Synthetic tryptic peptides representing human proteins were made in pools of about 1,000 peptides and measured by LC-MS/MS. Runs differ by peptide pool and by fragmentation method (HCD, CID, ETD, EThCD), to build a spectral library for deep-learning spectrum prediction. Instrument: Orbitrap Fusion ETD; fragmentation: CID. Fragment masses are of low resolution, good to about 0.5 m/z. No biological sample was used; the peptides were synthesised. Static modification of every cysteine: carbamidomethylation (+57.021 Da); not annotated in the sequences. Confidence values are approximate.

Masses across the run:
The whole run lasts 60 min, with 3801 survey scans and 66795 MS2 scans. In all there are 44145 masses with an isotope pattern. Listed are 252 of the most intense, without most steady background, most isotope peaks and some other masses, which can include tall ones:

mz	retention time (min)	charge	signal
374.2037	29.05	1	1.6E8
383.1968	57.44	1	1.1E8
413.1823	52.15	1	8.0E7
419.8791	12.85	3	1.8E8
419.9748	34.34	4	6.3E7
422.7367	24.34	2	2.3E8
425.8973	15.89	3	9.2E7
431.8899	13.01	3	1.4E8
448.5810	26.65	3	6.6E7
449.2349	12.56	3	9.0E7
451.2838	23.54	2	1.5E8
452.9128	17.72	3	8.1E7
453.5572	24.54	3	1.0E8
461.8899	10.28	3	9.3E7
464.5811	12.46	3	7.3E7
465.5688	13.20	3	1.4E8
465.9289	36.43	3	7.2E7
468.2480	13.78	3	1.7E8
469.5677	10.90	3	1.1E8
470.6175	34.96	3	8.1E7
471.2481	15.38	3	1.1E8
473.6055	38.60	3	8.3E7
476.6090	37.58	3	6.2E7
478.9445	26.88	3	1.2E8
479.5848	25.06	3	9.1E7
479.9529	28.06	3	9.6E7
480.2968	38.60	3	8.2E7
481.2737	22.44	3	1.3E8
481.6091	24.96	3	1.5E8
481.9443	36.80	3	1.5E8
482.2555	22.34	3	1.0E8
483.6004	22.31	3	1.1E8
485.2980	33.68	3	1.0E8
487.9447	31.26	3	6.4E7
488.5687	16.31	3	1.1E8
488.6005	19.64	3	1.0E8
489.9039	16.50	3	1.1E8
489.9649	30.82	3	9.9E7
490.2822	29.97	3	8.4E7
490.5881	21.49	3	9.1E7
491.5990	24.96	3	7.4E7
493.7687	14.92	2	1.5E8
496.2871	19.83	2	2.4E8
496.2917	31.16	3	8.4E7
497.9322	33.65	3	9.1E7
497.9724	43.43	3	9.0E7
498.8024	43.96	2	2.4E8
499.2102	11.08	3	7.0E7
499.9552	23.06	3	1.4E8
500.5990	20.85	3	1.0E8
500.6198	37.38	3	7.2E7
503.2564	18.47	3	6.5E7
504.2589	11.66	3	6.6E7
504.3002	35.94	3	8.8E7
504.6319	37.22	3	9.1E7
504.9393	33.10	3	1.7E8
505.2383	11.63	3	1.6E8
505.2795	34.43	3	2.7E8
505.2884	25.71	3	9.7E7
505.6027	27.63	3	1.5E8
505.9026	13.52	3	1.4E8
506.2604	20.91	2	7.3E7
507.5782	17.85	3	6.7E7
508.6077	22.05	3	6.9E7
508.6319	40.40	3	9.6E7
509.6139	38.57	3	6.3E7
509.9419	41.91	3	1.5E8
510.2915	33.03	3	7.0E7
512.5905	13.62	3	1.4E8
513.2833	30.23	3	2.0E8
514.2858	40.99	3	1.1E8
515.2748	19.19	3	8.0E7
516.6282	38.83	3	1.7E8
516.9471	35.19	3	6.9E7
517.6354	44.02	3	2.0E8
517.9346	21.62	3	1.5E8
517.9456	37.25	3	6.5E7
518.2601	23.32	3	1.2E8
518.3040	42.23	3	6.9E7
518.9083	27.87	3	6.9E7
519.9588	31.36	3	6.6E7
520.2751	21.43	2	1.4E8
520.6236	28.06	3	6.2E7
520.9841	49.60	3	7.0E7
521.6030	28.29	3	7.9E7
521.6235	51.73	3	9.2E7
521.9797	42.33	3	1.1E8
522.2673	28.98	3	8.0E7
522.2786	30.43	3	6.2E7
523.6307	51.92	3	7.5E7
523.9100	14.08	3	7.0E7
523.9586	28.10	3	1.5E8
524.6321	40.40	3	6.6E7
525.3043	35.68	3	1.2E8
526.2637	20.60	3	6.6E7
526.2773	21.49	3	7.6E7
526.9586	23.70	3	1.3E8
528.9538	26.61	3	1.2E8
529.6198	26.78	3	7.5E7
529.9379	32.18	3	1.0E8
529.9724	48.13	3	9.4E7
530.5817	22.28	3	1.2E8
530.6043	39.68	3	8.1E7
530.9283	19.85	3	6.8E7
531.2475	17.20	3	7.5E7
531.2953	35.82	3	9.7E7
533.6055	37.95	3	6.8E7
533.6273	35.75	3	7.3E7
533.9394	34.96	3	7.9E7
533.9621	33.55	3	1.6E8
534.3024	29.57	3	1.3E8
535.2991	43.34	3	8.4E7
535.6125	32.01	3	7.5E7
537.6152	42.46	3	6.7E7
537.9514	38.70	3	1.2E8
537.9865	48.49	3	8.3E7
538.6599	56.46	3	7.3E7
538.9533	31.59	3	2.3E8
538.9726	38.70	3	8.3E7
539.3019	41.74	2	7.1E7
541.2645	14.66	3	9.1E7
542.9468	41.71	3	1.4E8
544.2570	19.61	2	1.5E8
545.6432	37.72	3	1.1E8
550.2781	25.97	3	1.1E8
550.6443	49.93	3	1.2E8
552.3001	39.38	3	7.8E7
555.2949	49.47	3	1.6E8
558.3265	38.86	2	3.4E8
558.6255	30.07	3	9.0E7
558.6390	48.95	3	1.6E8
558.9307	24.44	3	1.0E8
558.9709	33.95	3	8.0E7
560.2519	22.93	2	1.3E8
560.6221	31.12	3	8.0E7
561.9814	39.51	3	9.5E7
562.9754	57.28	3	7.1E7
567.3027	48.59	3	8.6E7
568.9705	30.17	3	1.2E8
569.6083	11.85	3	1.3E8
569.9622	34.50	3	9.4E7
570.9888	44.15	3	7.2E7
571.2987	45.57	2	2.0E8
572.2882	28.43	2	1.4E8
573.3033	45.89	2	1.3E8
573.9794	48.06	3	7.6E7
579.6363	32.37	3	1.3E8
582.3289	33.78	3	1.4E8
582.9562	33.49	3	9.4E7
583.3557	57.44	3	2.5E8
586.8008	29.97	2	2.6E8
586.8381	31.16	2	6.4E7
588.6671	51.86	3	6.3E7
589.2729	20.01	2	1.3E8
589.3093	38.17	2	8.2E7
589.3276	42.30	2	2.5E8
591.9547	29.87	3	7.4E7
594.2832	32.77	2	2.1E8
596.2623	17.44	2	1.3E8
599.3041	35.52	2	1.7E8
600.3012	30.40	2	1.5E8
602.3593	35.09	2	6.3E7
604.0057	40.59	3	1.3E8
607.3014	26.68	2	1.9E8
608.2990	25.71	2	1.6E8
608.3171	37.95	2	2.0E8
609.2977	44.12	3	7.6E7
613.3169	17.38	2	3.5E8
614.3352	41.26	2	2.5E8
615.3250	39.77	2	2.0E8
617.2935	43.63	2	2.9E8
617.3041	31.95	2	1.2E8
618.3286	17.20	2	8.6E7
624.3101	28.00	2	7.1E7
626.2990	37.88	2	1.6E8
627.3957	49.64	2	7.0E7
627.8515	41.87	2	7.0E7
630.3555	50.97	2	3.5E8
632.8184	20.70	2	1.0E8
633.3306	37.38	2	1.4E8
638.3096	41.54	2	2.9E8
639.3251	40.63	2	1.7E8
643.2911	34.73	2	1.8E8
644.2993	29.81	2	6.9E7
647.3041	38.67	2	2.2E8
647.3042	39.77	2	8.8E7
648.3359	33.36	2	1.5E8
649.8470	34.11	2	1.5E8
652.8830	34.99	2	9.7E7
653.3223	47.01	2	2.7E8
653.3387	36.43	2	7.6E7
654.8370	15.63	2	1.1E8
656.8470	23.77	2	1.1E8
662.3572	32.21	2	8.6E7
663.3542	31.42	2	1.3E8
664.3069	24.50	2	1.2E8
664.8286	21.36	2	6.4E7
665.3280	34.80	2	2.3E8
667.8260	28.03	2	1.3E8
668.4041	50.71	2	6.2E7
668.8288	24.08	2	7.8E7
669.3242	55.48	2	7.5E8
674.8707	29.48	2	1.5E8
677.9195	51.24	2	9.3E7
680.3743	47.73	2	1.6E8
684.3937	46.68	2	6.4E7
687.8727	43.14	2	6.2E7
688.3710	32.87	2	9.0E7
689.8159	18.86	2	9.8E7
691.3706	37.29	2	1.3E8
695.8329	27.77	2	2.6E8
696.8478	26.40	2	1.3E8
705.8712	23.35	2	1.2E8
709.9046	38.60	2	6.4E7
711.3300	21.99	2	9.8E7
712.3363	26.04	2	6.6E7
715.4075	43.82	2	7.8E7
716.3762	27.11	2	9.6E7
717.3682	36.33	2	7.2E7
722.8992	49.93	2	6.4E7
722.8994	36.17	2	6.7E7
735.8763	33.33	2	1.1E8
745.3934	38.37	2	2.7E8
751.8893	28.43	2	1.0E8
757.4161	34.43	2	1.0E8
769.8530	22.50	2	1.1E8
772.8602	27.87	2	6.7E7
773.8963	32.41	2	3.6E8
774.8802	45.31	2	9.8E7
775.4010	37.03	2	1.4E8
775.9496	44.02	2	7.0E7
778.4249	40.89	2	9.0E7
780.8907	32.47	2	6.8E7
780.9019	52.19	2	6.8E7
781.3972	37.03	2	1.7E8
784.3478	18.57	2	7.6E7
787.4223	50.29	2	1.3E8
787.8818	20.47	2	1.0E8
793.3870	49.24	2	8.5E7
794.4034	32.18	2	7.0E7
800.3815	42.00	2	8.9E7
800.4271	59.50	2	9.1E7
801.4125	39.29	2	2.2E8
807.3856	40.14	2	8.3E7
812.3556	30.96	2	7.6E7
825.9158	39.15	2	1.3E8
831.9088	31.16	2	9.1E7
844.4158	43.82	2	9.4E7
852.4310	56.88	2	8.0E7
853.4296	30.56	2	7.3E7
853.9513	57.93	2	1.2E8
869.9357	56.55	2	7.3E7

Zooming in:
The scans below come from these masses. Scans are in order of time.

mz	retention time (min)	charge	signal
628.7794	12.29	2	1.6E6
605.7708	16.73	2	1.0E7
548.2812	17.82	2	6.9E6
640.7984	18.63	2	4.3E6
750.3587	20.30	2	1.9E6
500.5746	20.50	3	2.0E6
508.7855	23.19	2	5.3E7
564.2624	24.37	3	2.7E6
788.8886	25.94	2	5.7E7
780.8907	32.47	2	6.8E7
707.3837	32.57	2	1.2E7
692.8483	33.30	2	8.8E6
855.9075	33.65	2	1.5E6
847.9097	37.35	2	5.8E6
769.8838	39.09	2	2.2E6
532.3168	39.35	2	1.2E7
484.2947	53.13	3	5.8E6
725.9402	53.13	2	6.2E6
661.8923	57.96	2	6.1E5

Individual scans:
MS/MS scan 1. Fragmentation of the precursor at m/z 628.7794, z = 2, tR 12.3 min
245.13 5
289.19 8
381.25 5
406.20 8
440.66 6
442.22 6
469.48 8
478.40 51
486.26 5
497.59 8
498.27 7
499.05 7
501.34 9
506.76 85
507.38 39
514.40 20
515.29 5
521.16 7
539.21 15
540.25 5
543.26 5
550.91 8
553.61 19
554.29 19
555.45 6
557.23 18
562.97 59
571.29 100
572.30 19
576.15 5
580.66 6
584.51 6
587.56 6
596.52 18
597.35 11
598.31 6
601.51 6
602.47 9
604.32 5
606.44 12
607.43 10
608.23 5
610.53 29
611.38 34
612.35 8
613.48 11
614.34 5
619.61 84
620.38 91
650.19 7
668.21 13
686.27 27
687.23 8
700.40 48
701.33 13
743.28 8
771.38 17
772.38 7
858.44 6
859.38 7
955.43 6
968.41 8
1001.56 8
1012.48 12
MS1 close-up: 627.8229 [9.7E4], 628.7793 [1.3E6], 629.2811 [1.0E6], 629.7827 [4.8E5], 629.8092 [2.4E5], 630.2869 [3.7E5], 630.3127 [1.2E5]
Shortlist: {"DEGPSAEGPQRN": "99%"}
Peak assignments:
* 571.29 = y5+
* 506.76 = y10++
* 619.61 = precursor-H2O++
* 562.97 = b11++
* 478.40 = y9++
* 700.40 = y6+
* 686.27 = b7+
* 514.40 = y4+
* 572.30 = y5+ iso1
* 554.29 = y5-NH3+
* 557.23 = b6+
* 771.38 = y7+
* 539.21 = b6-H2O+
* 668.21 = b7-H2O+
* 701.33 = y6+ iso1
* 1012.48 = y10+
* 289.19 = y2+
* 968.41 = b10+
* 743.28 = b8+
* 687.23 = b7+ iso1
* 772.38 = y7+ iso1
* 858.44 = y8+
* 555.45 = y5-NH3+ iso1
* 955.43 = y9+
* 540.25 = b6-H2O+ iso1
* 381.25 = b4-H2O+
* 486.26 = b5+
* 245.13 = b2+
* 515.29 = y4+ iso1

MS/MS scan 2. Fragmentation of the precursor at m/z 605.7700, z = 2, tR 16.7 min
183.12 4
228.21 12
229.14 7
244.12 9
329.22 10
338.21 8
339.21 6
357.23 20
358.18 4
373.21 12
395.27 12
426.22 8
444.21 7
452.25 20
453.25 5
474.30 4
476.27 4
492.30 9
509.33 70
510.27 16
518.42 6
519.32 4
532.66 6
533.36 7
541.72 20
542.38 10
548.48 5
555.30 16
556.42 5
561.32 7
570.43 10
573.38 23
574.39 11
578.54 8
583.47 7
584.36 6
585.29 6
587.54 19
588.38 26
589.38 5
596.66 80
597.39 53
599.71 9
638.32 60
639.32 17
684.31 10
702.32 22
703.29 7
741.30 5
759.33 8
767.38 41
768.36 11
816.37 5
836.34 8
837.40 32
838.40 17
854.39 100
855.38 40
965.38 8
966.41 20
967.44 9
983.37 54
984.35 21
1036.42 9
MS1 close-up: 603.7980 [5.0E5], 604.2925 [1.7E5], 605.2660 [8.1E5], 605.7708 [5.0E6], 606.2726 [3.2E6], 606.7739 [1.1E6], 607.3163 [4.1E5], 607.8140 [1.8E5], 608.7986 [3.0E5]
Shortlist: {"AGVESEEGGGYR": "99%"}
Peak assignments:
* 854.39 = y8+
* 596.66 = precursor-H2O++
* 509.33 = y5+
* 638.32 = y6+
* 983.37 = y9+
* 767.38 = y7+
* 855.38 = y8+ iso1
* 837.40 = y8-NH3+
* 573.38 = b6+
* 702.32 = b7+
* 984.35 = y9+ iso1
* 452.25 = y4+
* 357.23 = b4+
* 541.72 = y10++
* 966.41 = y9-NH3+
* 639.32 = y6+ iso1
* 838.40 = y8-NH3+ iso1
* 555.30 = b6-H2O+
* 510.27 = y5+ iso1
* 228.21 = b3+
* 395.27 = y3+
* 574.39 = b6+ iso1
* 768.36 = y7+ iso1
* 570.43 = y11++
* 329.22 = a4+
* 684.31 = b7-H2O+
* 492.30 = y5-NH3+ or y9++
* 967.44 = y9-NH3+ iso1
* 1036.42 = b11+
* 338.21 = y2+
* 426.22 = b5-H2O+
* 836.34 = y8-H2O+
* 759.33 = b8+
* 444.21 = b5+
* 561.32 = y11-H2O++
* 703.29 = b7+ iso1
* 556.42 = b6-H2O+ iso1
* 816.37 = b9+
* 453.25 = y4+ iso1
* 741.30 = b8-H2O+
* 358.18 = b4+ iso1

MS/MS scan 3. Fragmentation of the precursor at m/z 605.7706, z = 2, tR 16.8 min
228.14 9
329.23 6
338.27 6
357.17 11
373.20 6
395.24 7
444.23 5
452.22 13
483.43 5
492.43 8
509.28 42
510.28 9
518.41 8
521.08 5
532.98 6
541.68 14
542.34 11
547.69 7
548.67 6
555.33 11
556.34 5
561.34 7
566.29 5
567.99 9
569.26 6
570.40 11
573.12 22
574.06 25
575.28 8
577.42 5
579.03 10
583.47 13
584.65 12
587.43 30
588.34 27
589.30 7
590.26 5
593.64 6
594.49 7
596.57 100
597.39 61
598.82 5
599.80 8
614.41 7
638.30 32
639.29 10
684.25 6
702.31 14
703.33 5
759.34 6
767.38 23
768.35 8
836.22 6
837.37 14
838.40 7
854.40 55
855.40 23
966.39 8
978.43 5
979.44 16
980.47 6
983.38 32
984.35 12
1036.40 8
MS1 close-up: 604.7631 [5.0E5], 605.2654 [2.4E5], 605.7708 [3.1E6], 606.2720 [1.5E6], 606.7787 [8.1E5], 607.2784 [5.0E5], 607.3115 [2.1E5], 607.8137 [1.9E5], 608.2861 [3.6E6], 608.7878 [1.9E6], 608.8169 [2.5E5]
The same precursor as scan 2 and at about the same time. Recurring here: that scan's y4+, y5+, y6+, y7+, y8+, y9+, y10++ and y11++.
Shortlist: {"AGVESEEGGGYR": "99%"}
Peak assignments:
* 596.57 = precursor-H2O++
* 854.40 = y8+
* 509.28 = y5+
* 638.30 = y6+
* 983.38 = y9+
* 767.38 = y7+
* 573.12 = b6+
* 541.68 = y10++
* 702.31 = b7+
* 837.37 = y8-NH3+
* 452.22 = y4+
* 984.35 = y9+ iso1
* 570.40 = y11++
* 357.17 = b4+
* 555.33 = b6-H2O+
* 639.29 = y6+ iso1
* 510.28 = y5+ iso1
* 228.14 = b3+
* 492.43 = y9++
* 966.39 = y9-NH3+
* 768.35 = y7+ iso1
* 1036.40 = b11+
* 395.24 = y3+
* 838.40 = y8-NH3+ iso1
* 684.25 = b7-H2O+
* 329.23 = a4+
* 338.27 = y2+
* 759.34 = b8+
* 556.34 = b6-H2O+ iso1
* 444.23 = b5+
* 703.33 = b7+ iso1

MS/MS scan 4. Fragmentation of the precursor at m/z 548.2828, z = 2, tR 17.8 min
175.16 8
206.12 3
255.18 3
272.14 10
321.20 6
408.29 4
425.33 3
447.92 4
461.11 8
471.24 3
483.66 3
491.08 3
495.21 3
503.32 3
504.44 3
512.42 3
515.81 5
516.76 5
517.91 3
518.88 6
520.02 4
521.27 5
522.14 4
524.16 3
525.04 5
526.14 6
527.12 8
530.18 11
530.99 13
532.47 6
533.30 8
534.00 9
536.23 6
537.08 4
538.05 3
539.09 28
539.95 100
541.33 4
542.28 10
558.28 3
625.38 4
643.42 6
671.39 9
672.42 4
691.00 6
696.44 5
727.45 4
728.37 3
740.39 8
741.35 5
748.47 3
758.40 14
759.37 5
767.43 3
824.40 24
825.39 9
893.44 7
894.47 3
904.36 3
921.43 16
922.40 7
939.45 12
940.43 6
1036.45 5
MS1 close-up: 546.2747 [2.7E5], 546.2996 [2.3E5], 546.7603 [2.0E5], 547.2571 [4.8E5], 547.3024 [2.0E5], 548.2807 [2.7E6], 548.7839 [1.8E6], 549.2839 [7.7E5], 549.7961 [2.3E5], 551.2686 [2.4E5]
Shortlist: {"RDGAASLSYR": "99%"}
Peak assignments:
* 539.09 = precursor-H2O++
* 824.40 = y8+
* 921.43 = b9+
* 758.40 = b8+
* 939.45 = y9+
* 272.14 = b2+
* 671.39 = b7+
* 825.39 = y8+ iso1
* 740.39 = b8-H2O+
* 175.16 = y1+
* 893.44 = a9+
* 940.43 = y9+ iso1
* 321.20 = y2-NH3+
* 521.27 = y4-NH3+
* 759.37 = b8+ iso1
* 696.44 = y6+
* 408.29 = y3-NH3+
* 541.33 = b6-NH3+
* 672.42 = b7+ iso1
* 625.38 = y5+
* 558.28 = b6+
* 904.36 = b9-NH3+
* 471.24 = b5+
* 425.33 = y3+
* 255.18 = b2-NH3+
* 767.43 = y7+

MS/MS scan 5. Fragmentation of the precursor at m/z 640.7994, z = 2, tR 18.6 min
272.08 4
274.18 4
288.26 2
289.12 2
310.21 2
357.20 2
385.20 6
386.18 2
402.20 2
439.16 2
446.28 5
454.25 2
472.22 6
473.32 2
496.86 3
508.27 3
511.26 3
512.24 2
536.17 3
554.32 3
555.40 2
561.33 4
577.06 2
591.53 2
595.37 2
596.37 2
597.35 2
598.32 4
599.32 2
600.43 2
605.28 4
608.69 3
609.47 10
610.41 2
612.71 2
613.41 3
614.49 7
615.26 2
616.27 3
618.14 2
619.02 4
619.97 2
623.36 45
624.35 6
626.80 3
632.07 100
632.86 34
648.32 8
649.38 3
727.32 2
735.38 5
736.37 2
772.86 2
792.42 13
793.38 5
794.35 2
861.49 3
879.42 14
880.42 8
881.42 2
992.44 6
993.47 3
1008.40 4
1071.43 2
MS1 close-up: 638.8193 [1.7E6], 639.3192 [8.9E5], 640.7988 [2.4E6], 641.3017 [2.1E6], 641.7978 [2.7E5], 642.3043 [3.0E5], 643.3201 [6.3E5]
Shortlist: {"QCLSGSSDGTIR": "99%"}
Peak assignments:
* 632.07 = precursor-H2O++
* 879.42 = y9+
* 792.42 = y8+
* 648.32 = y6+
* 880.42 = y9+ iso1
* 472.22 = b4-NH3+
* 385.20 = b3-NH3+
* 992.44 = y10+
* 446.28 = y4+
* 793.38 = y8+ iso1
* 735.38 = y7+
* 605.28 = a6+
* 561.33 = y5+
* 272.08 = b2-NH3+
* 649.38 = y6+ iso1
* 861.49 = y9-H2O+
* 496.86 = y10++
* 616.27 = b6-NH3+
* 736.37 = y7+ iso1
* 473.32 = b4-NH3+ iso1
* 386.18 = b3-NH3+ iso1

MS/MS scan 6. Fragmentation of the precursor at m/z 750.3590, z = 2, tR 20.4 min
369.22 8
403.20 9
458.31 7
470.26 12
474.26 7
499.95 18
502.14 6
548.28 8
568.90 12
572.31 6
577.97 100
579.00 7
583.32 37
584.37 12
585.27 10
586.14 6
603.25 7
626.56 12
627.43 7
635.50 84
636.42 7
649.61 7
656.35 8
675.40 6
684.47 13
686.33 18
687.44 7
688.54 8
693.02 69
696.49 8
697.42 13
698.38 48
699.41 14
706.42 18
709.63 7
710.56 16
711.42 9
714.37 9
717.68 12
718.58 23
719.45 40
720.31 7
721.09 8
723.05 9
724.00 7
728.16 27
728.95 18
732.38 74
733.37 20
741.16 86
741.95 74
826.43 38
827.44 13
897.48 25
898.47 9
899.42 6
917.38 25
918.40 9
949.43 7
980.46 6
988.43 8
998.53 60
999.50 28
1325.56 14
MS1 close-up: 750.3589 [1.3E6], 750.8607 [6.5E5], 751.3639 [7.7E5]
Shortlist: {"DDDGVTAKDLTGHR": "99%"}
Peak assignments:
* 577.97 = y11++
* 741.16 = precursor-H2O++
* 635.50 = y12++
* 693.02 = y13++
* 998.53 = y9+
* 698.38 = y6+
* 826.43 = y7+
* 583.32 = y5+
* 999.50 = y9+ iso1
* 917.38 = b9+
* 897.48 = y8+
* 499.95 = y9++
* 699.41 = y6+ iso1
* 1325.56 = b13+
* 827.44 = y7+ iso1
* 470.26 = y4+
* 568.90 = y11-H2O++
* 584.37 = y5+ iso1
* 918.40 = b9+ iso1
* 403.20 = b4+
* 898.47 = y8+ iso1
* 369.22 = y3+
* 656.35 = b7-H2O+
* 474.26 = a5+
* 603.25 = b6+
* 980.46 = y9-H2O+
* 502.14 = b5+

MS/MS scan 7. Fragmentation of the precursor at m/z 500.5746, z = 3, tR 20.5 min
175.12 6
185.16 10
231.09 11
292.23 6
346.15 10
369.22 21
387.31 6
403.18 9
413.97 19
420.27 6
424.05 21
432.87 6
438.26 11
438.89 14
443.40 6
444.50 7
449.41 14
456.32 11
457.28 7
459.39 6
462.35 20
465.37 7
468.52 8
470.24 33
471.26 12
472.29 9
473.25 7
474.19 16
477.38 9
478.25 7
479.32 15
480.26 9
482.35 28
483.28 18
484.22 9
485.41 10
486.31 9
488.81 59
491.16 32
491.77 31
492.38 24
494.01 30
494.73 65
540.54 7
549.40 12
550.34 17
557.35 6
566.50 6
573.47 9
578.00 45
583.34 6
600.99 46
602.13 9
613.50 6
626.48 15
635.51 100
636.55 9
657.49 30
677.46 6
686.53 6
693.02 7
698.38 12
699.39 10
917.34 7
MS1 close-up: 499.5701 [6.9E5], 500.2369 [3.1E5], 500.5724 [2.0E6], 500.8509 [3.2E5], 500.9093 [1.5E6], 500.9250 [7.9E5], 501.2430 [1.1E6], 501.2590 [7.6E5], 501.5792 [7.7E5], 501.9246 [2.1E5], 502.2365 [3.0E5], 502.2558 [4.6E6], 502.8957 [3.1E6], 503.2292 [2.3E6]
Same neutral mass as scan 6, in a different charge state and at about the same time. Shared peaks include scan 6's b9+, y3+, y4+, y5+, y6+, y11++, y12++ and y13++.
Shortlist: {"DDDGVTAKDLTGHR": "99%"}
Peak assignments:
* 635.51 = y12++
* 494.73 = precursor-H2O+++
* 578.00 = y11++
* 470.24 = y4+
* 424.05 = y12+++
* 369.22 = y3+
* 462.35 = y13+++
* 413.97 = y7++
* 474.19 = a5+
* 449.41 = y8++
* 549.40 = y10++
* 698.38 = y6+
* 471.26 = y4+ iso1
* 231.09 = b2+
* 346.15 = b3+
* 185.16 = y3++
* 403.18 = b4+
* 693.02 = y13++
* 917.34 = b9+
* 459.39 = b9++
* 175.12 = y1+
* 292.23 = y5++
* 583.34 = y5+
* 557.35 = b11-H2O++

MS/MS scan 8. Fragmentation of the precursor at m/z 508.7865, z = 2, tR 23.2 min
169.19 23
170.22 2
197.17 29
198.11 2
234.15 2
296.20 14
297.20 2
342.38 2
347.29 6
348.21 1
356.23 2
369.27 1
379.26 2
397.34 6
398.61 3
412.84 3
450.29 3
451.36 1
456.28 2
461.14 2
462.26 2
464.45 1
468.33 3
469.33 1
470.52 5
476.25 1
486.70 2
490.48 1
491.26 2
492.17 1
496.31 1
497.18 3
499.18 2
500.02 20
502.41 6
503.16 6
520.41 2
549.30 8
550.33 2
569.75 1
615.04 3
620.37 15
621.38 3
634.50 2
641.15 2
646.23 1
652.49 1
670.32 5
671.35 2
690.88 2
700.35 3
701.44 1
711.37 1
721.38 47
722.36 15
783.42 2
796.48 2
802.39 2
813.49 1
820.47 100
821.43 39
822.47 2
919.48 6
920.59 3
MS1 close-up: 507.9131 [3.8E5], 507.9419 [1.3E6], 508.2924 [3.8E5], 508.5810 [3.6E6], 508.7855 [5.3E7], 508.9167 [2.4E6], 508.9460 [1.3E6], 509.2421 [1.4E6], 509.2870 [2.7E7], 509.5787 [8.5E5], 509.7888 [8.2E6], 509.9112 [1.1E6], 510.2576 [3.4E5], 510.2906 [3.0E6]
Shortlist: {"PVVTASDISK": "99%"}
Peak assignments:
* 820.47 = y8+
* 721.38 = y7+
* 821.43 = y8+ iso1
* 197.17 = b2+
* 169.19 = a2+
* 500.02 = precursor-H2O++
* 722.36 = y7+ iso1
* 620.37 = y6+
* 296.20 = b3+
* 549.30 = y5+
* 347.29 = y3+
* 397.34 = b4+
* 919.48 = y9+
* 670.32 = b7+
* 621.38 = y6+ iso1
* 468.33 = b5+
* 920.59 = y9+ iso1
* 450.29 = b5-H2O+
* 671.35 = b7+ iso1
* 462.26 = y4+
* 379.26 = b4-H2O+
* 550.33 = y5+ iso1
* 451.36 = b5-H2O+ iso1
* 469.33 = b5+ iso1

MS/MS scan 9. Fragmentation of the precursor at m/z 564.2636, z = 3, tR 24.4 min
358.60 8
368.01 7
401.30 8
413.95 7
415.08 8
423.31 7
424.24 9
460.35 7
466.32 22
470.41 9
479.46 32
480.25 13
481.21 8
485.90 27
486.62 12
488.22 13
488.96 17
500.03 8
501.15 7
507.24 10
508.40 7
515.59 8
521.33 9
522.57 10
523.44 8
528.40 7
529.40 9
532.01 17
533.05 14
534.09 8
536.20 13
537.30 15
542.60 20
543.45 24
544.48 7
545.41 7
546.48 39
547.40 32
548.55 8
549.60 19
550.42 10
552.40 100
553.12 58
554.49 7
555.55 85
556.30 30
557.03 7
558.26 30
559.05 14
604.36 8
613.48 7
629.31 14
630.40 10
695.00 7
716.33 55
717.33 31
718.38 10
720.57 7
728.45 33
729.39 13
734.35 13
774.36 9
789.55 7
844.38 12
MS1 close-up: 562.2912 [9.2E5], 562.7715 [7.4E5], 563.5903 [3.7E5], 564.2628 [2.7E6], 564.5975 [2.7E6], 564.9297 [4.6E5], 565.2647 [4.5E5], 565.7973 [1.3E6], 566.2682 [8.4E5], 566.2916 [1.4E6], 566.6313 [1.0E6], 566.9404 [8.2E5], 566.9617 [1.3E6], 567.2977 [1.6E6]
Shortlist: {"EKEEAM(ox)IQSYYQR": "99%"}
Peak assignments:
* 553.12 = y8++
* 716.33 = y5+
* 479.46 = y7++
* 558.26 = precursor-H2O+++
* 466.32 = y3+
* 532.01 = b9++
* 629.31 = y4+
* 488.22 = b8++ or a4+
* 734.35 = b6+
* 844.38 = y6+
* 424.24 = b7++
* 695.00 = b11++
* 613.48 = b10++

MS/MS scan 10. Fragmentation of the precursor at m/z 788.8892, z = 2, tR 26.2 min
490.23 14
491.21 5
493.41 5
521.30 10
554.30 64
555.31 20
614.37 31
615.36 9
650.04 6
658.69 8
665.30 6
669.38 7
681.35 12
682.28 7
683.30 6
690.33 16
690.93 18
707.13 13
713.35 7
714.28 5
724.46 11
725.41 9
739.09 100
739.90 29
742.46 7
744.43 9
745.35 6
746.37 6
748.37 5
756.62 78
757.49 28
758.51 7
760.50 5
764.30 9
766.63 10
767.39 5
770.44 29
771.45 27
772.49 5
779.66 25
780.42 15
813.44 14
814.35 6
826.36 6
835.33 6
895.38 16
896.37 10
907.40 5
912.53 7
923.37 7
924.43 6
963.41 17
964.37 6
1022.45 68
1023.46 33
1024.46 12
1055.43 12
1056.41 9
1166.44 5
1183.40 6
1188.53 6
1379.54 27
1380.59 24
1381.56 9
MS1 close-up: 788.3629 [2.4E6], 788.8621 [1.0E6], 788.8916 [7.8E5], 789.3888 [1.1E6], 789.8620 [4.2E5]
Shortlist: {"PYQM(ox)EVAQPALEGK": "99%"}
Peak assignments:
* 614.37 = y6+
* 963.41 = b8+
* 813.44 = y8+
* 724.46 = y7-H2O+
* 521.30 = y10++
* 615.36 = y6+ iso1
* 764.30 = b6+
* 742.46 = y7+
* 912.53 = y9+
* 665.30 = b5+
* 835.33 = b7+
* 964.37 = b8+ iso1
* 814.35 = y8+ iso1
* 1188.53 = y11+

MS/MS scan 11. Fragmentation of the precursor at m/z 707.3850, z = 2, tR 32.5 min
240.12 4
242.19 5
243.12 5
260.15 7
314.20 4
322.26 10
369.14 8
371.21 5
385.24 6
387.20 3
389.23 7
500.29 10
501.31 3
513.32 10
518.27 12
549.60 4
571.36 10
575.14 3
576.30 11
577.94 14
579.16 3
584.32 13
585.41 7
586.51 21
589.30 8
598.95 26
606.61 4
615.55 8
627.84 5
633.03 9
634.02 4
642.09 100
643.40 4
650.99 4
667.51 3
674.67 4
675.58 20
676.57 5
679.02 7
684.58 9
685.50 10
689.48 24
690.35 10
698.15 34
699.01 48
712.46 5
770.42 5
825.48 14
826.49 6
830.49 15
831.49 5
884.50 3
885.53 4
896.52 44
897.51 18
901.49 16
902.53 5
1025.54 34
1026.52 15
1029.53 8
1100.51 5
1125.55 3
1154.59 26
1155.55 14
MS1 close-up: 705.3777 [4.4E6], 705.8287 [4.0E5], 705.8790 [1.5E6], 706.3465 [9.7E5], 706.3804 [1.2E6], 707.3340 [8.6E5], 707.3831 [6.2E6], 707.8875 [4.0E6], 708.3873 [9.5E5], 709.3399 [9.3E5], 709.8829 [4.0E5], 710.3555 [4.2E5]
Shortlist: {"IAEAQAKLAEEQL": "99%"}
Peak assignments:
* 642.09 = b12++ or y12-H2O++
* 896.52 = b9+
* 698.15 = precursor-H2O++
* 1025.54 = b10+
* 1154.59 = b11+
* 897.51 = b9+ iso1
* 901.49 = y8+
* 1026.52 = b10+ iso1
* 830.49 = y7+
* 1155.55 = b11+ iso1
* 825.48 = b8+
* 577.94 = b11++
* 584.32 = b6+
* 518.27 = y4+
* 571.36 = y5-H2O+
* 513.32 = b5+
* 500.29 = y4-H2O+
* 589.30 = y5+
* 1029.53 = y9+
* 389.23 = y3+
* 585.41 = b6+ iso1
* 260.15 = y2+
* 826.49 = b8+ iso1
* 385.24 = b4+
* 831.49 = y7+ iso1
* 712.46 = b7+
* 902.53 = y8+ iso1
* 371.21 = y3-H2O+
* 1100.51 = y10+
* 242.19 = y2-H2O+
* 650.99 = y12++
* 314.20 = b3+
* 884.50 = y8-NH3+

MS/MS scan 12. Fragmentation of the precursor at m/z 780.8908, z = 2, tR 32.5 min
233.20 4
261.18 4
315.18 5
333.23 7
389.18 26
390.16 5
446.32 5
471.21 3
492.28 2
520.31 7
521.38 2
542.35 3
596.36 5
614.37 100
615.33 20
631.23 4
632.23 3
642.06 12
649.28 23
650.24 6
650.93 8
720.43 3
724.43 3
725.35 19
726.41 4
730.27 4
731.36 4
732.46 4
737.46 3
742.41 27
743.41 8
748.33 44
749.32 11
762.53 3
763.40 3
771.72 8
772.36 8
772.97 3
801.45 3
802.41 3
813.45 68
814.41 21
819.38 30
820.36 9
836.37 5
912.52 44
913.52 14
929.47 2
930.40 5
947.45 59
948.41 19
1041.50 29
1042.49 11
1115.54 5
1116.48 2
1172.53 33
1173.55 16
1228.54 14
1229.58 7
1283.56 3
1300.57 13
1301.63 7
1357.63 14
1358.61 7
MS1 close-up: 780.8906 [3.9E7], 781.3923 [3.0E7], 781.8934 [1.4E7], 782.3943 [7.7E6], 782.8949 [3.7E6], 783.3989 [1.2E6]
Relative to scan 10, the neutral mass is about 16.00 Da lighter. The peaks in common include scan 10's y6+, y7+, y8+ and y9+. Shifted by that mass: scan 10's b5+ to 649.28, b6+ to 748.33, b7+ to 819.38, b8+ to 947.45, y11+ to 1172.53.
Shortlist: {"PYQMEVAQPALEGK": "99%"}
Peak assignments:
* 614.37 = y6+
* 813.45 = y8+
* 947.45 = b8+
* 748.33 = b6+
* 912.52 = y9+
* 1172.53 = y11+
* 819.38 = b7+
* 1041.50 = y10+
* 742.41 = y7+
* 389.18 = b3+
* 649.28 = b5+
* 814.41 = y8+ iso1
* 615.33 = y6+ iso1
* 948.41 = b8+ iso1
* 725.35 = y7-NH3+
* 1173.55 = y11+ iso1
* 1357.63 = b12+
* 913.52 = y9+ iso1
* 1228.54 = b11+
* 1300.57 = y12+
* 642.06 = y12-H2O++
* 1042.49 = y10+ iso1
* 749.32 = b6+ iso1
* 820.36 = b7+ iso1
* 771.72 = precursor-H2O++
* 650.93 = y12++
* 743.41 = y7+ iso1
* 520.31 = b4+
* 333.23 = y3+
* 1301.63 = y12+ iso1
* 1229.58 = b11+ iso1
* 1358.61 = b12+ iso1
* 650.24 = b5+ iso1
* 930.40 = b8-NH3+
* 446.32 = y4+
* 315.18 = y3-H2O+
* 390.16 = b3+ iso1
* 596.36 = y6-H2O+
* 1115.54 = b10+
* 261.18 = b2+
* 731.36 = b6-NH3+
* 233.20 = a2+
* 730.27 = b6-H2O+
* 726.41 = y7-NH3+ iso1
* 631.23 = b5-H2O+
* 802.41 = b7-NH3+
* 1283.56 = y12-NH3+
* 724.43 = y7-H2O+
* 801.45 = b7-H2O+
* 720.43 = a6+
* 1116.48 = b10+ iso1
* 492.28 = a4+
* 929.47 = b8-H2O+

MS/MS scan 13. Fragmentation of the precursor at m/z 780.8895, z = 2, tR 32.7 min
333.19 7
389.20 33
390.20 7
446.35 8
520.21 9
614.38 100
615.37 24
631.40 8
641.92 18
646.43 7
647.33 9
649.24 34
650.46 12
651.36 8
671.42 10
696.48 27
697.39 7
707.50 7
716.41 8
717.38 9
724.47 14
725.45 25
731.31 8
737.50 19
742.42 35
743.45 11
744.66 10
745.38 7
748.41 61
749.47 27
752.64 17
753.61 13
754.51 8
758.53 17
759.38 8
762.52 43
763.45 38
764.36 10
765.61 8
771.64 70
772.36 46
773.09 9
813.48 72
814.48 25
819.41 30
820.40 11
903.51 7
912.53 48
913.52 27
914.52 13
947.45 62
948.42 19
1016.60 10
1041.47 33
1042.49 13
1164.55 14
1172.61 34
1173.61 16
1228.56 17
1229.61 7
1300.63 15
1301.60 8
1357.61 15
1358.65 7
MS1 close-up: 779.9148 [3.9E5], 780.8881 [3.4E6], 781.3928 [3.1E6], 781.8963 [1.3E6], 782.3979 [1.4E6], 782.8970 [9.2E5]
The same precursor as scan 12 and at about the same time. The peaks in common include scan 12's y4+, y6+, y7+, y8+, y9+, y10+, y11+ and y12+.
Shortlist: {"PYQMEVAQPALEGK": "99%"}
Peak assignments:
* 614.38 = y6+
* 813.48 = y8+
* 771.64 = precursor-H2O++
* 947.45 = b8+
* 748.41 = b6+
* 912.53 = y9+
* 742.42 = y7+
* 649.24 = b5+
* 1172.61 = y11+
* 1041.47 = y10+
* 389.20 = b3+
* 819.41 = b7+
* 749.47 = b6+ iso1
* 913.52 = y9+ iso1
* 725.45 = y7-NH3+
* 814.48 = y8+ iso1
* 615.37 = y6+ iso1
* 948.42 = b8+ iso1
* 1228.56 = b11+
* 1173.61 = y11+ iso1
* 1300.63 = y12+
* 1357.61 = b12+
* 1042.49 = y10+ iso1
* 743.45 = y7+ iso1
* 820.40 = b7+ iso1
* 520.21 = b4+
* 1301.60 = y12+ iso1
* 731.31 = b6-NH3+
* 631.40 = b5-H2O+
* 446.35 = y4+
* 1358.65 = b12+ iso1
* 333.19 = y3+
* 1229.61 = b11+ iso1
* 390.20 = b3+ iso1

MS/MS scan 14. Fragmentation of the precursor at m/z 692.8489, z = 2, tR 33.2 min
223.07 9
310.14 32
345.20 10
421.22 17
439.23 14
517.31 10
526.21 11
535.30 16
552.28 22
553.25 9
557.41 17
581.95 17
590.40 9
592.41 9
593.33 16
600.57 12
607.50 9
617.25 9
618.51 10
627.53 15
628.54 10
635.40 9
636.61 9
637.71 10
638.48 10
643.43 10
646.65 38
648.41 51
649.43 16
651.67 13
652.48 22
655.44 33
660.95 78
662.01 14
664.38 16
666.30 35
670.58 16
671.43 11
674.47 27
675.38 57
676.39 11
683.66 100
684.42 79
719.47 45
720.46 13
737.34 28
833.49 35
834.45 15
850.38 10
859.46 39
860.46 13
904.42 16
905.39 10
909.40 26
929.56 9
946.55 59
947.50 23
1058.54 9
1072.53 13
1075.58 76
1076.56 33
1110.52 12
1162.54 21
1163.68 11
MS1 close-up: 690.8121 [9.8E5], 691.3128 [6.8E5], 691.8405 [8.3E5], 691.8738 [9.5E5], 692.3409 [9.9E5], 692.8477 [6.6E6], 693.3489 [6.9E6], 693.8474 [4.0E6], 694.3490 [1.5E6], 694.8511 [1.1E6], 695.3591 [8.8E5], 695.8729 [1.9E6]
Shortlist: {"LVHNALANLESM(ox)G": "99%"}
Peak assignments:
* 683.66 = precursor-H2O++
* 1075.58 = b10+
* 946.55 = b9+
* 648.41 = b6+
* 719.47 = b7+
* 666.30 = y6+
* 833.49 = b8+
* 655.44 = b12++
* 1076.56 = b10+ iso1
* 310.14 = y3+
* 737.34 = y7+
* 947.50 = b9+ iso1
* 552.28 = y5+
* 1162.54 = b11+
* 649.43 = b6+ iso1
* 904.42 = y9-NH3+
* 535.30 = b5+
* 834.45 = b8+ iso1
* 439.23 = y4+
* 720.46 = b7+ iso1
* 1163.68 = b11+ iso1
* 850.38 = y8+
* 905.39 = y9-NH3+ iso1
* 517.31 = b5-H2O+
* 223.07 = y2+
* 1058.54 = b10-NH3+
* 553.25 = y5+ iso1
* 929.56 = b9-NH3+

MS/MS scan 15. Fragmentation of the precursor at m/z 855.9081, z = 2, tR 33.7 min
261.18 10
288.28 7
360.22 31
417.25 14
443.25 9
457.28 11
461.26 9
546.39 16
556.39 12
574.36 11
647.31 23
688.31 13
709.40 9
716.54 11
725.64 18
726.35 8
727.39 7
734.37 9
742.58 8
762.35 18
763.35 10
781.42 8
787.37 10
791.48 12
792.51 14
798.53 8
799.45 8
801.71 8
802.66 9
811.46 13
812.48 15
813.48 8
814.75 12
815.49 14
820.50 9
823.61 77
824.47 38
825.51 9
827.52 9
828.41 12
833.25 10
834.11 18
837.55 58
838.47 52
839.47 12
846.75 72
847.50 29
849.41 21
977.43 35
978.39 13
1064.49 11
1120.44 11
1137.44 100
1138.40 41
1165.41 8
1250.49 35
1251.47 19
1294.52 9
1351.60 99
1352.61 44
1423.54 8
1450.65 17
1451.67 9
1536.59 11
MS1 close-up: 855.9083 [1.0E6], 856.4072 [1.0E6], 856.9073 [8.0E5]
Shortlist: {"M(ox)LVTLCQSDTEEIR": "99%"}
Peak assignments:
* 1137.44 = y9+
* 1351.60 = y11+
* 846.75 = precursor-H2O++
* 1352.61 = y11+ iso1
* 1138.40 = y9+ iso1
* 977.43 = y8+
* 1250.49 = y10+
* 360.22 = b3+
* 647.31 = y5+
* 849.41 = y7+
* 1251.47 = y10+ iso1
* 762.35 = y6+
* 1450.65 = y12+
* 546.39 = y4+ or a5+
* 417.25 = y3+
* 978.39 = y8+ iso1
* 556.39 = b5-H2O+
* 1064.49 = b9+
* 1120.44 = y9-NH3+
* 1536.59 = b13+
* 574.36 = b5+
* 261.18 = b2+
* 763.35 = y6+ iso1
* 1451.67 = y12+ iso1
* 461.26 = b4+
* 734.37 = b6+
* 1294.52 = b11+
* 443.25 = b4-H2O+
* 1423.54 = b12+
* 1165.41 = b10+
* 288.28 = y2+

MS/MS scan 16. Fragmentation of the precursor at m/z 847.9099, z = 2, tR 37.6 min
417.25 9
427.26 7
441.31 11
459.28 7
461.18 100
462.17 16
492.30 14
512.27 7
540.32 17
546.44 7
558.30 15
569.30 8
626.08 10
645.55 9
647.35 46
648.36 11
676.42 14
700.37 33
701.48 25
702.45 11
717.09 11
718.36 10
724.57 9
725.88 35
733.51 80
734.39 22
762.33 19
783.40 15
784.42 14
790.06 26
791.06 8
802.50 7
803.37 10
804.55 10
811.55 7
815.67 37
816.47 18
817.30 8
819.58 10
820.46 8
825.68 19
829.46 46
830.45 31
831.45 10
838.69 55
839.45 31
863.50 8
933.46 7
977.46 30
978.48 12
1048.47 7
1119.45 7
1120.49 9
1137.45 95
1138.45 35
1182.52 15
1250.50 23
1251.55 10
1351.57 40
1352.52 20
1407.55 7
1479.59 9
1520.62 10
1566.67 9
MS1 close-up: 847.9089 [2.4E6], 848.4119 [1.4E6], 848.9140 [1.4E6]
Relative to scan 15, this peptide measures about 16.00 Da lighter. Recurring here: scan 15's y3+, y5+, y6+, y8+, y9+, y10+ and y11+. Shifted by that mass: scan 15's b5+ to 558.30, b6+ to 718.36, b9+ to 1048.47, b12+ to 1407.55, b13+ to 1520.62.
Shortlist: {"MLVTLCQSDTEEIR": "99%"}
Peak assignments:
* 1137.45 = y9+
* 838.69 = precursor-H2O++
* 647.35 = y5+
* 1351.57 = y11+
* 1138.45 = y9+ iso1
* 725.88 = y12++
* 700.37 = b6-H2O+
* 977.46 = y8+
* 1250.50 = y10+
* 1352.52 = y11+ iso1
* 762.33 = y6+
* 540.32 = b5-H2O+
* 558.30 = b5+
* 676.42 = y11++
* 978.48 = y8+ iso1
* 648.36 = y5+ iso1
* 1251.55 = y10+ iso1
* 1520.62 = b13+
* 718.36 = b6+
* 1120.49 = y9-NH3+
* 417.25 = y3+
* 569.30 = y9++
* 1407.55 = b12+
* 427.26 = b4-H2O+
* 933.46 = b8+
* 546.44 = y4+
* 1048.47 = b9+
* 1119.45 = y9-H2O+

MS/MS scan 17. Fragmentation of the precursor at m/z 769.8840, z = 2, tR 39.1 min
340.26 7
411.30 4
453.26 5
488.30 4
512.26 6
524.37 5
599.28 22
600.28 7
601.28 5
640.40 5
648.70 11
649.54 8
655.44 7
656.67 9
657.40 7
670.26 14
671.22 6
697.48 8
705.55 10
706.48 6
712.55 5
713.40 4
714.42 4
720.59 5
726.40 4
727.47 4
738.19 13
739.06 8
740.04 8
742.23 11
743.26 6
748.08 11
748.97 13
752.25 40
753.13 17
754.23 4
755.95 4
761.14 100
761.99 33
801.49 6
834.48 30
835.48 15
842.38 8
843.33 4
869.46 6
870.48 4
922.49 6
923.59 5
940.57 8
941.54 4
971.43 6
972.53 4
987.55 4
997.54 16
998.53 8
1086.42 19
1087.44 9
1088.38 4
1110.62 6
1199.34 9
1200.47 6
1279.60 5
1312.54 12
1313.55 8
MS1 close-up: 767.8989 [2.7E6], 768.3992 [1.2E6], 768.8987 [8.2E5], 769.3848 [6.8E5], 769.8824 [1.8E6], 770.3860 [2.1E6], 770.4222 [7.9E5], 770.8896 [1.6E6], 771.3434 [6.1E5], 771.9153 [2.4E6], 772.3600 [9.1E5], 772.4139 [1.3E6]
Shortlist: {"IILLDEATASM(diox)DSK": "85%"}
Peak assignments:
* 761.14 = precursor-H2O++
* 599.28 = y5+
* 1086.42 = y10+
* 670.26 = y6+
* 1312.54 = y12+
* 656.67 = y12++
* 1087.44 = y10+ iso1
* 1313.55 = y12+ iso1
* 940.57 = b9+
* 842.38 = y8+
* 697.48 = b6+
* 340.26 = b3+
* 922.49 = b9-H2O+
* 512.26 = y4+
* 971.43 = y9+
* 869.46 = b8+
* 671.22 = y6+ iso1
* 453.26 = b4+
* 923.59 = b9-H2O+ iso1
* 843.33 = y8+ iso1
* 941.54 = b9+ iso1
* 972.53 = y9+ iso1
* 870.48 = b8+ iso1

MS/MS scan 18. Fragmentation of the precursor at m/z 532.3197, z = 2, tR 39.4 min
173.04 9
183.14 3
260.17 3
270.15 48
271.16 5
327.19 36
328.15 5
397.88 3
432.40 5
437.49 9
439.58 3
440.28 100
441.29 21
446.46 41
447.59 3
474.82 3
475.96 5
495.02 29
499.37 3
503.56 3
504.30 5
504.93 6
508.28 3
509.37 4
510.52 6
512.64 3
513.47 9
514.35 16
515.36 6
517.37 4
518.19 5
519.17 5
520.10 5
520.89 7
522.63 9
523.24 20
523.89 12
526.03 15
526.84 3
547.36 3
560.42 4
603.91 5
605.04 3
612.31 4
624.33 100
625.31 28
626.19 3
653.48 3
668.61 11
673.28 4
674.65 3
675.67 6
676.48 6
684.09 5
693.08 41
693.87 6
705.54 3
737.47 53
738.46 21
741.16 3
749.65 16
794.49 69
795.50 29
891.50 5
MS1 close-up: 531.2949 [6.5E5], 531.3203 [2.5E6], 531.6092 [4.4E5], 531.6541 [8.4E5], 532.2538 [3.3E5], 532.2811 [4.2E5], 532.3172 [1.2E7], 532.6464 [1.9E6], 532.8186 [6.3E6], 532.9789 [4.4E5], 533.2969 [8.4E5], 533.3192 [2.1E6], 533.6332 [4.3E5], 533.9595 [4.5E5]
Shortlist: {"GRLLPSLGPPG": "99%"}
Peak assignments:
* 624.33 = y7+
* 440.28 = y5+ or b4+
* 794.49 = b8+
* 737.47 = y8+
* 270.15 = y3+
* 446.46 = b9++
* 327.19 = y4+ or b3+
* 795.50 = b8+ iso1
* 495.02 = b10++ or y10-H2O++
* 625.31 = y7+ iso1
* 738.46 = y8+ iso1
* 523.24 = precursor-H2O++
* 173.04 = y2+
* 891.50 = b9+

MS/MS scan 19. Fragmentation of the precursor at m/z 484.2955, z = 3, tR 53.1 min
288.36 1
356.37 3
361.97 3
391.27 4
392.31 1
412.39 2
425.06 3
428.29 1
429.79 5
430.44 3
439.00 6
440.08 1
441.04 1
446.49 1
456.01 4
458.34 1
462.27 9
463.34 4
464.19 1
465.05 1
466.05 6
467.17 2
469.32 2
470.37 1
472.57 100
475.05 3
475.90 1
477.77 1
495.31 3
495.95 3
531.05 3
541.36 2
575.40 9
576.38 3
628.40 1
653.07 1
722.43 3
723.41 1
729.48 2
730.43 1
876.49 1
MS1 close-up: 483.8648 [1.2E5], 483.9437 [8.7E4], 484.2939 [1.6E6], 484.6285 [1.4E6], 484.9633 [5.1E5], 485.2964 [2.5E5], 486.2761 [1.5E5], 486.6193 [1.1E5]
Shortlist: {"KVSILSTFLAPFK": "99%"}
Peak assignments:
* 575.40 = y5+
* 462.27 = y4+
* 439.00 = b8++
* 429.79 = b8-H2O++
* 456.01 = y8++
* 391.27 = y3+
* 463.34 = y4+ iso1
* 531.05 = b10++
* 576.38 = y5+ iso1
* 356.37 = b7-H2O++
* 361.97 = y6++
* 495.31 = b9++
* 722.43 = y6+
* 412.39 = y7++
* 729.48 = b7+
* 723.41 = y6+ iso1
* 392.31 = y3+ iso1
* 730.43 = b7+ iso1

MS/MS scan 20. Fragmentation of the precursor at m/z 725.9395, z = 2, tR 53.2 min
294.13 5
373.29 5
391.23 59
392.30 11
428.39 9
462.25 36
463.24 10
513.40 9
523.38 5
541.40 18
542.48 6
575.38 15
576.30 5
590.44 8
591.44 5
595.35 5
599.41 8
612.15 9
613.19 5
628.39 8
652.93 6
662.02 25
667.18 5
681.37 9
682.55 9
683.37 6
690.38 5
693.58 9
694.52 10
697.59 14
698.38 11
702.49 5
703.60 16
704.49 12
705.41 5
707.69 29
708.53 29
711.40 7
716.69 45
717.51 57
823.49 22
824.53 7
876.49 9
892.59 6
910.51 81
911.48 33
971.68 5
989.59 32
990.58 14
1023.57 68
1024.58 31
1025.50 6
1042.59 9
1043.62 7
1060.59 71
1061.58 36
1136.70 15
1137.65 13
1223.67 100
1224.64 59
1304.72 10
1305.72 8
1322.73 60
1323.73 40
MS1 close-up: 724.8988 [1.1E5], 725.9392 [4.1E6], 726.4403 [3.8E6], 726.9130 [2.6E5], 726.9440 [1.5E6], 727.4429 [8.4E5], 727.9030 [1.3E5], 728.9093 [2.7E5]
The same neutral mass as scan 19, at another charge and at about the same time. Shared peaks include that scan's y3+, y4+ and y5+.
Shortlist: {"KVSILSTFLAPFK": "99%"}
Peak assignments:
* 1223.67 = y11+
* 910.51 = y8+
* 1060.59 = b10+
* 1023.57 = y9+
* 1322.73 = y12+
* 1224.64 = y11+ iso1
* 391.23 = y3+
* 716.69 = precursor-H2O++
* 1323.73 = y12+ iso1
* 462.25 = y4+
* 1061.58 = b10+ iso1
* 911.48 = y8+ iso1
* 989.59 = b9+
* 1024.58 = y9+ iso1
* 662.02 = y12++
* 823.49 = y7+
* 541.40 = b5+
* 1136.70 = y10+
* 575.38 = y5+
* 990.58 = b9+ iso1
* 1137.65 = y10+ iso1
* 392.30 = y3+ iso1
* 1304.72 = b12+
* 463.24 = y4+ iso1
* 513.40 = a5+
* 428.39 = b4+
* 876.49 = b8+
* 1042.59 = b10-H2O+
* 628.39 = b6+
* 711.40 = b7-H2O+
* 824.53 = y7+ iso1
* 542.48 = b5+ iso1
* 892.59 = y8-H2O+
* 294.13 = y2+
* 971.68 = b9-H2O+
* 576.30 = y5+ iso1
* 523.38 = b5-H2O+
* 373.29 = y3-H2O+

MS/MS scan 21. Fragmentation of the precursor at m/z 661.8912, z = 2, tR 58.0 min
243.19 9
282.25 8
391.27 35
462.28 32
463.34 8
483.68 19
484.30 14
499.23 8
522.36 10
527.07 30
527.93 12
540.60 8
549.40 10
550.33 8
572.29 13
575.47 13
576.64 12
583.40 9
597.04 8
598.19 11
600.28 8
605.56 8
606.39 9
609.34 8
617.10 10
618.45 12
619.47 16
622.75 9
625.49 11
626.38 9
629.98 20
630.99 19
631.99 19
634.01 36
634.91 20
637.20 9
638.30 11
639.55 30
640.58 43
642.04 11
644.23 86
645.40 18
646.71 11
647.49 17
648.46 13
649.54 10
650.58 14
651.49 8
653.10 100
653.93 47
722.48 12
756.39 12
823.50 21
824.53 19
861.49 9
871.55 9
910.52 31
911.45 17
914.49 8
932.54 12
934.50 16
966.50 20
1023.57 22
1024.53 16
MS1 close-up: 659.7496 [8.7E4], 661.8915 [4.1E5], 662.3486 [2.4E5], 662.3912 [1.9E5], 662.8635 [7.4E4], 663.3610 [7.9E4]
Compared with scan 20, this peptide measures about 128.10 Da lighter. Shared peaks include that scan's y3+, y4+, y5+, y7+, y8+ and y9+. Shifted by that mass: scan 20's b9+ to 861.49 (b8+ here), b10+ to 932.54 (b9+ here).
Shortlist: {"VSILSTFLAPFK": "99%"}
Peak assignments:
* 653.10 = precursor-H2O++
* 391.27 = y3+
* 462.28 = y4+
* 910.52 = y8+
* 1023.57 = y9+
* 823.50 = y7+
* 911.45 = y8+ iso1
* 1024.53 = y9+ iso1
* 575.47 = y5+
* 932.54 = b9+
* 722.48 = y6+
* 861.49 = b8+
* 583.40 = b6-H2O+
* 463.34 = y4+ iso1
* 914.49 = b9-H2O+
* 282.25 = b3-H2O+

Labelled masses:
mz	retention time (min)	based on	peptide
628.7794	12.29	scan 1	DEGPSAEGPQRN
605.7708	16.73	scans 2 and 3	AGVESEEGGGYR
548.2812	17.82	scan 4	RDGAASLSYR
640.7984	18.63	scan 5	QCLSGSSDGTIR
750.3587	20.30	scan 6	DDDGVTAKDLTGHR
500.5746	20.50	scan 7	DDDGVTAKDLTGHR
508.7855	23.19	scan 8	PVVTASDISK
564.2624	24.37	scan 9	EKEEAM(ox)IQSYYQR
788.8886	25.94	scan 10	PYQM(ox)EVAQPALEGK
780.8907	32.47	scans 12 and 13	PYQMEVAQPALEGK
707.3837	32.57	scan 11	IAEAQAKLAEEQL
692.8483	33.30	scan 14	LVHNALANLESM(ox)G
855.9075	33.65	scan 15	M(ox)LVTLCQSDTEEIR
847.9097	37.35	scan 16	MLVTLCQSDTEEIR
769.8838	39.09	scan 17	IILLDEATASM(diox)DSK
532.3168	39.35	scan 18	GRLLPSLGPPG
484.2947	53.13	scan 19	KVSILSTFLAPFK
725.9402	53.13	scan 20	KVSILSTFLAPFK
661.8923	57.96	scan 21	VSILSTFLAPFK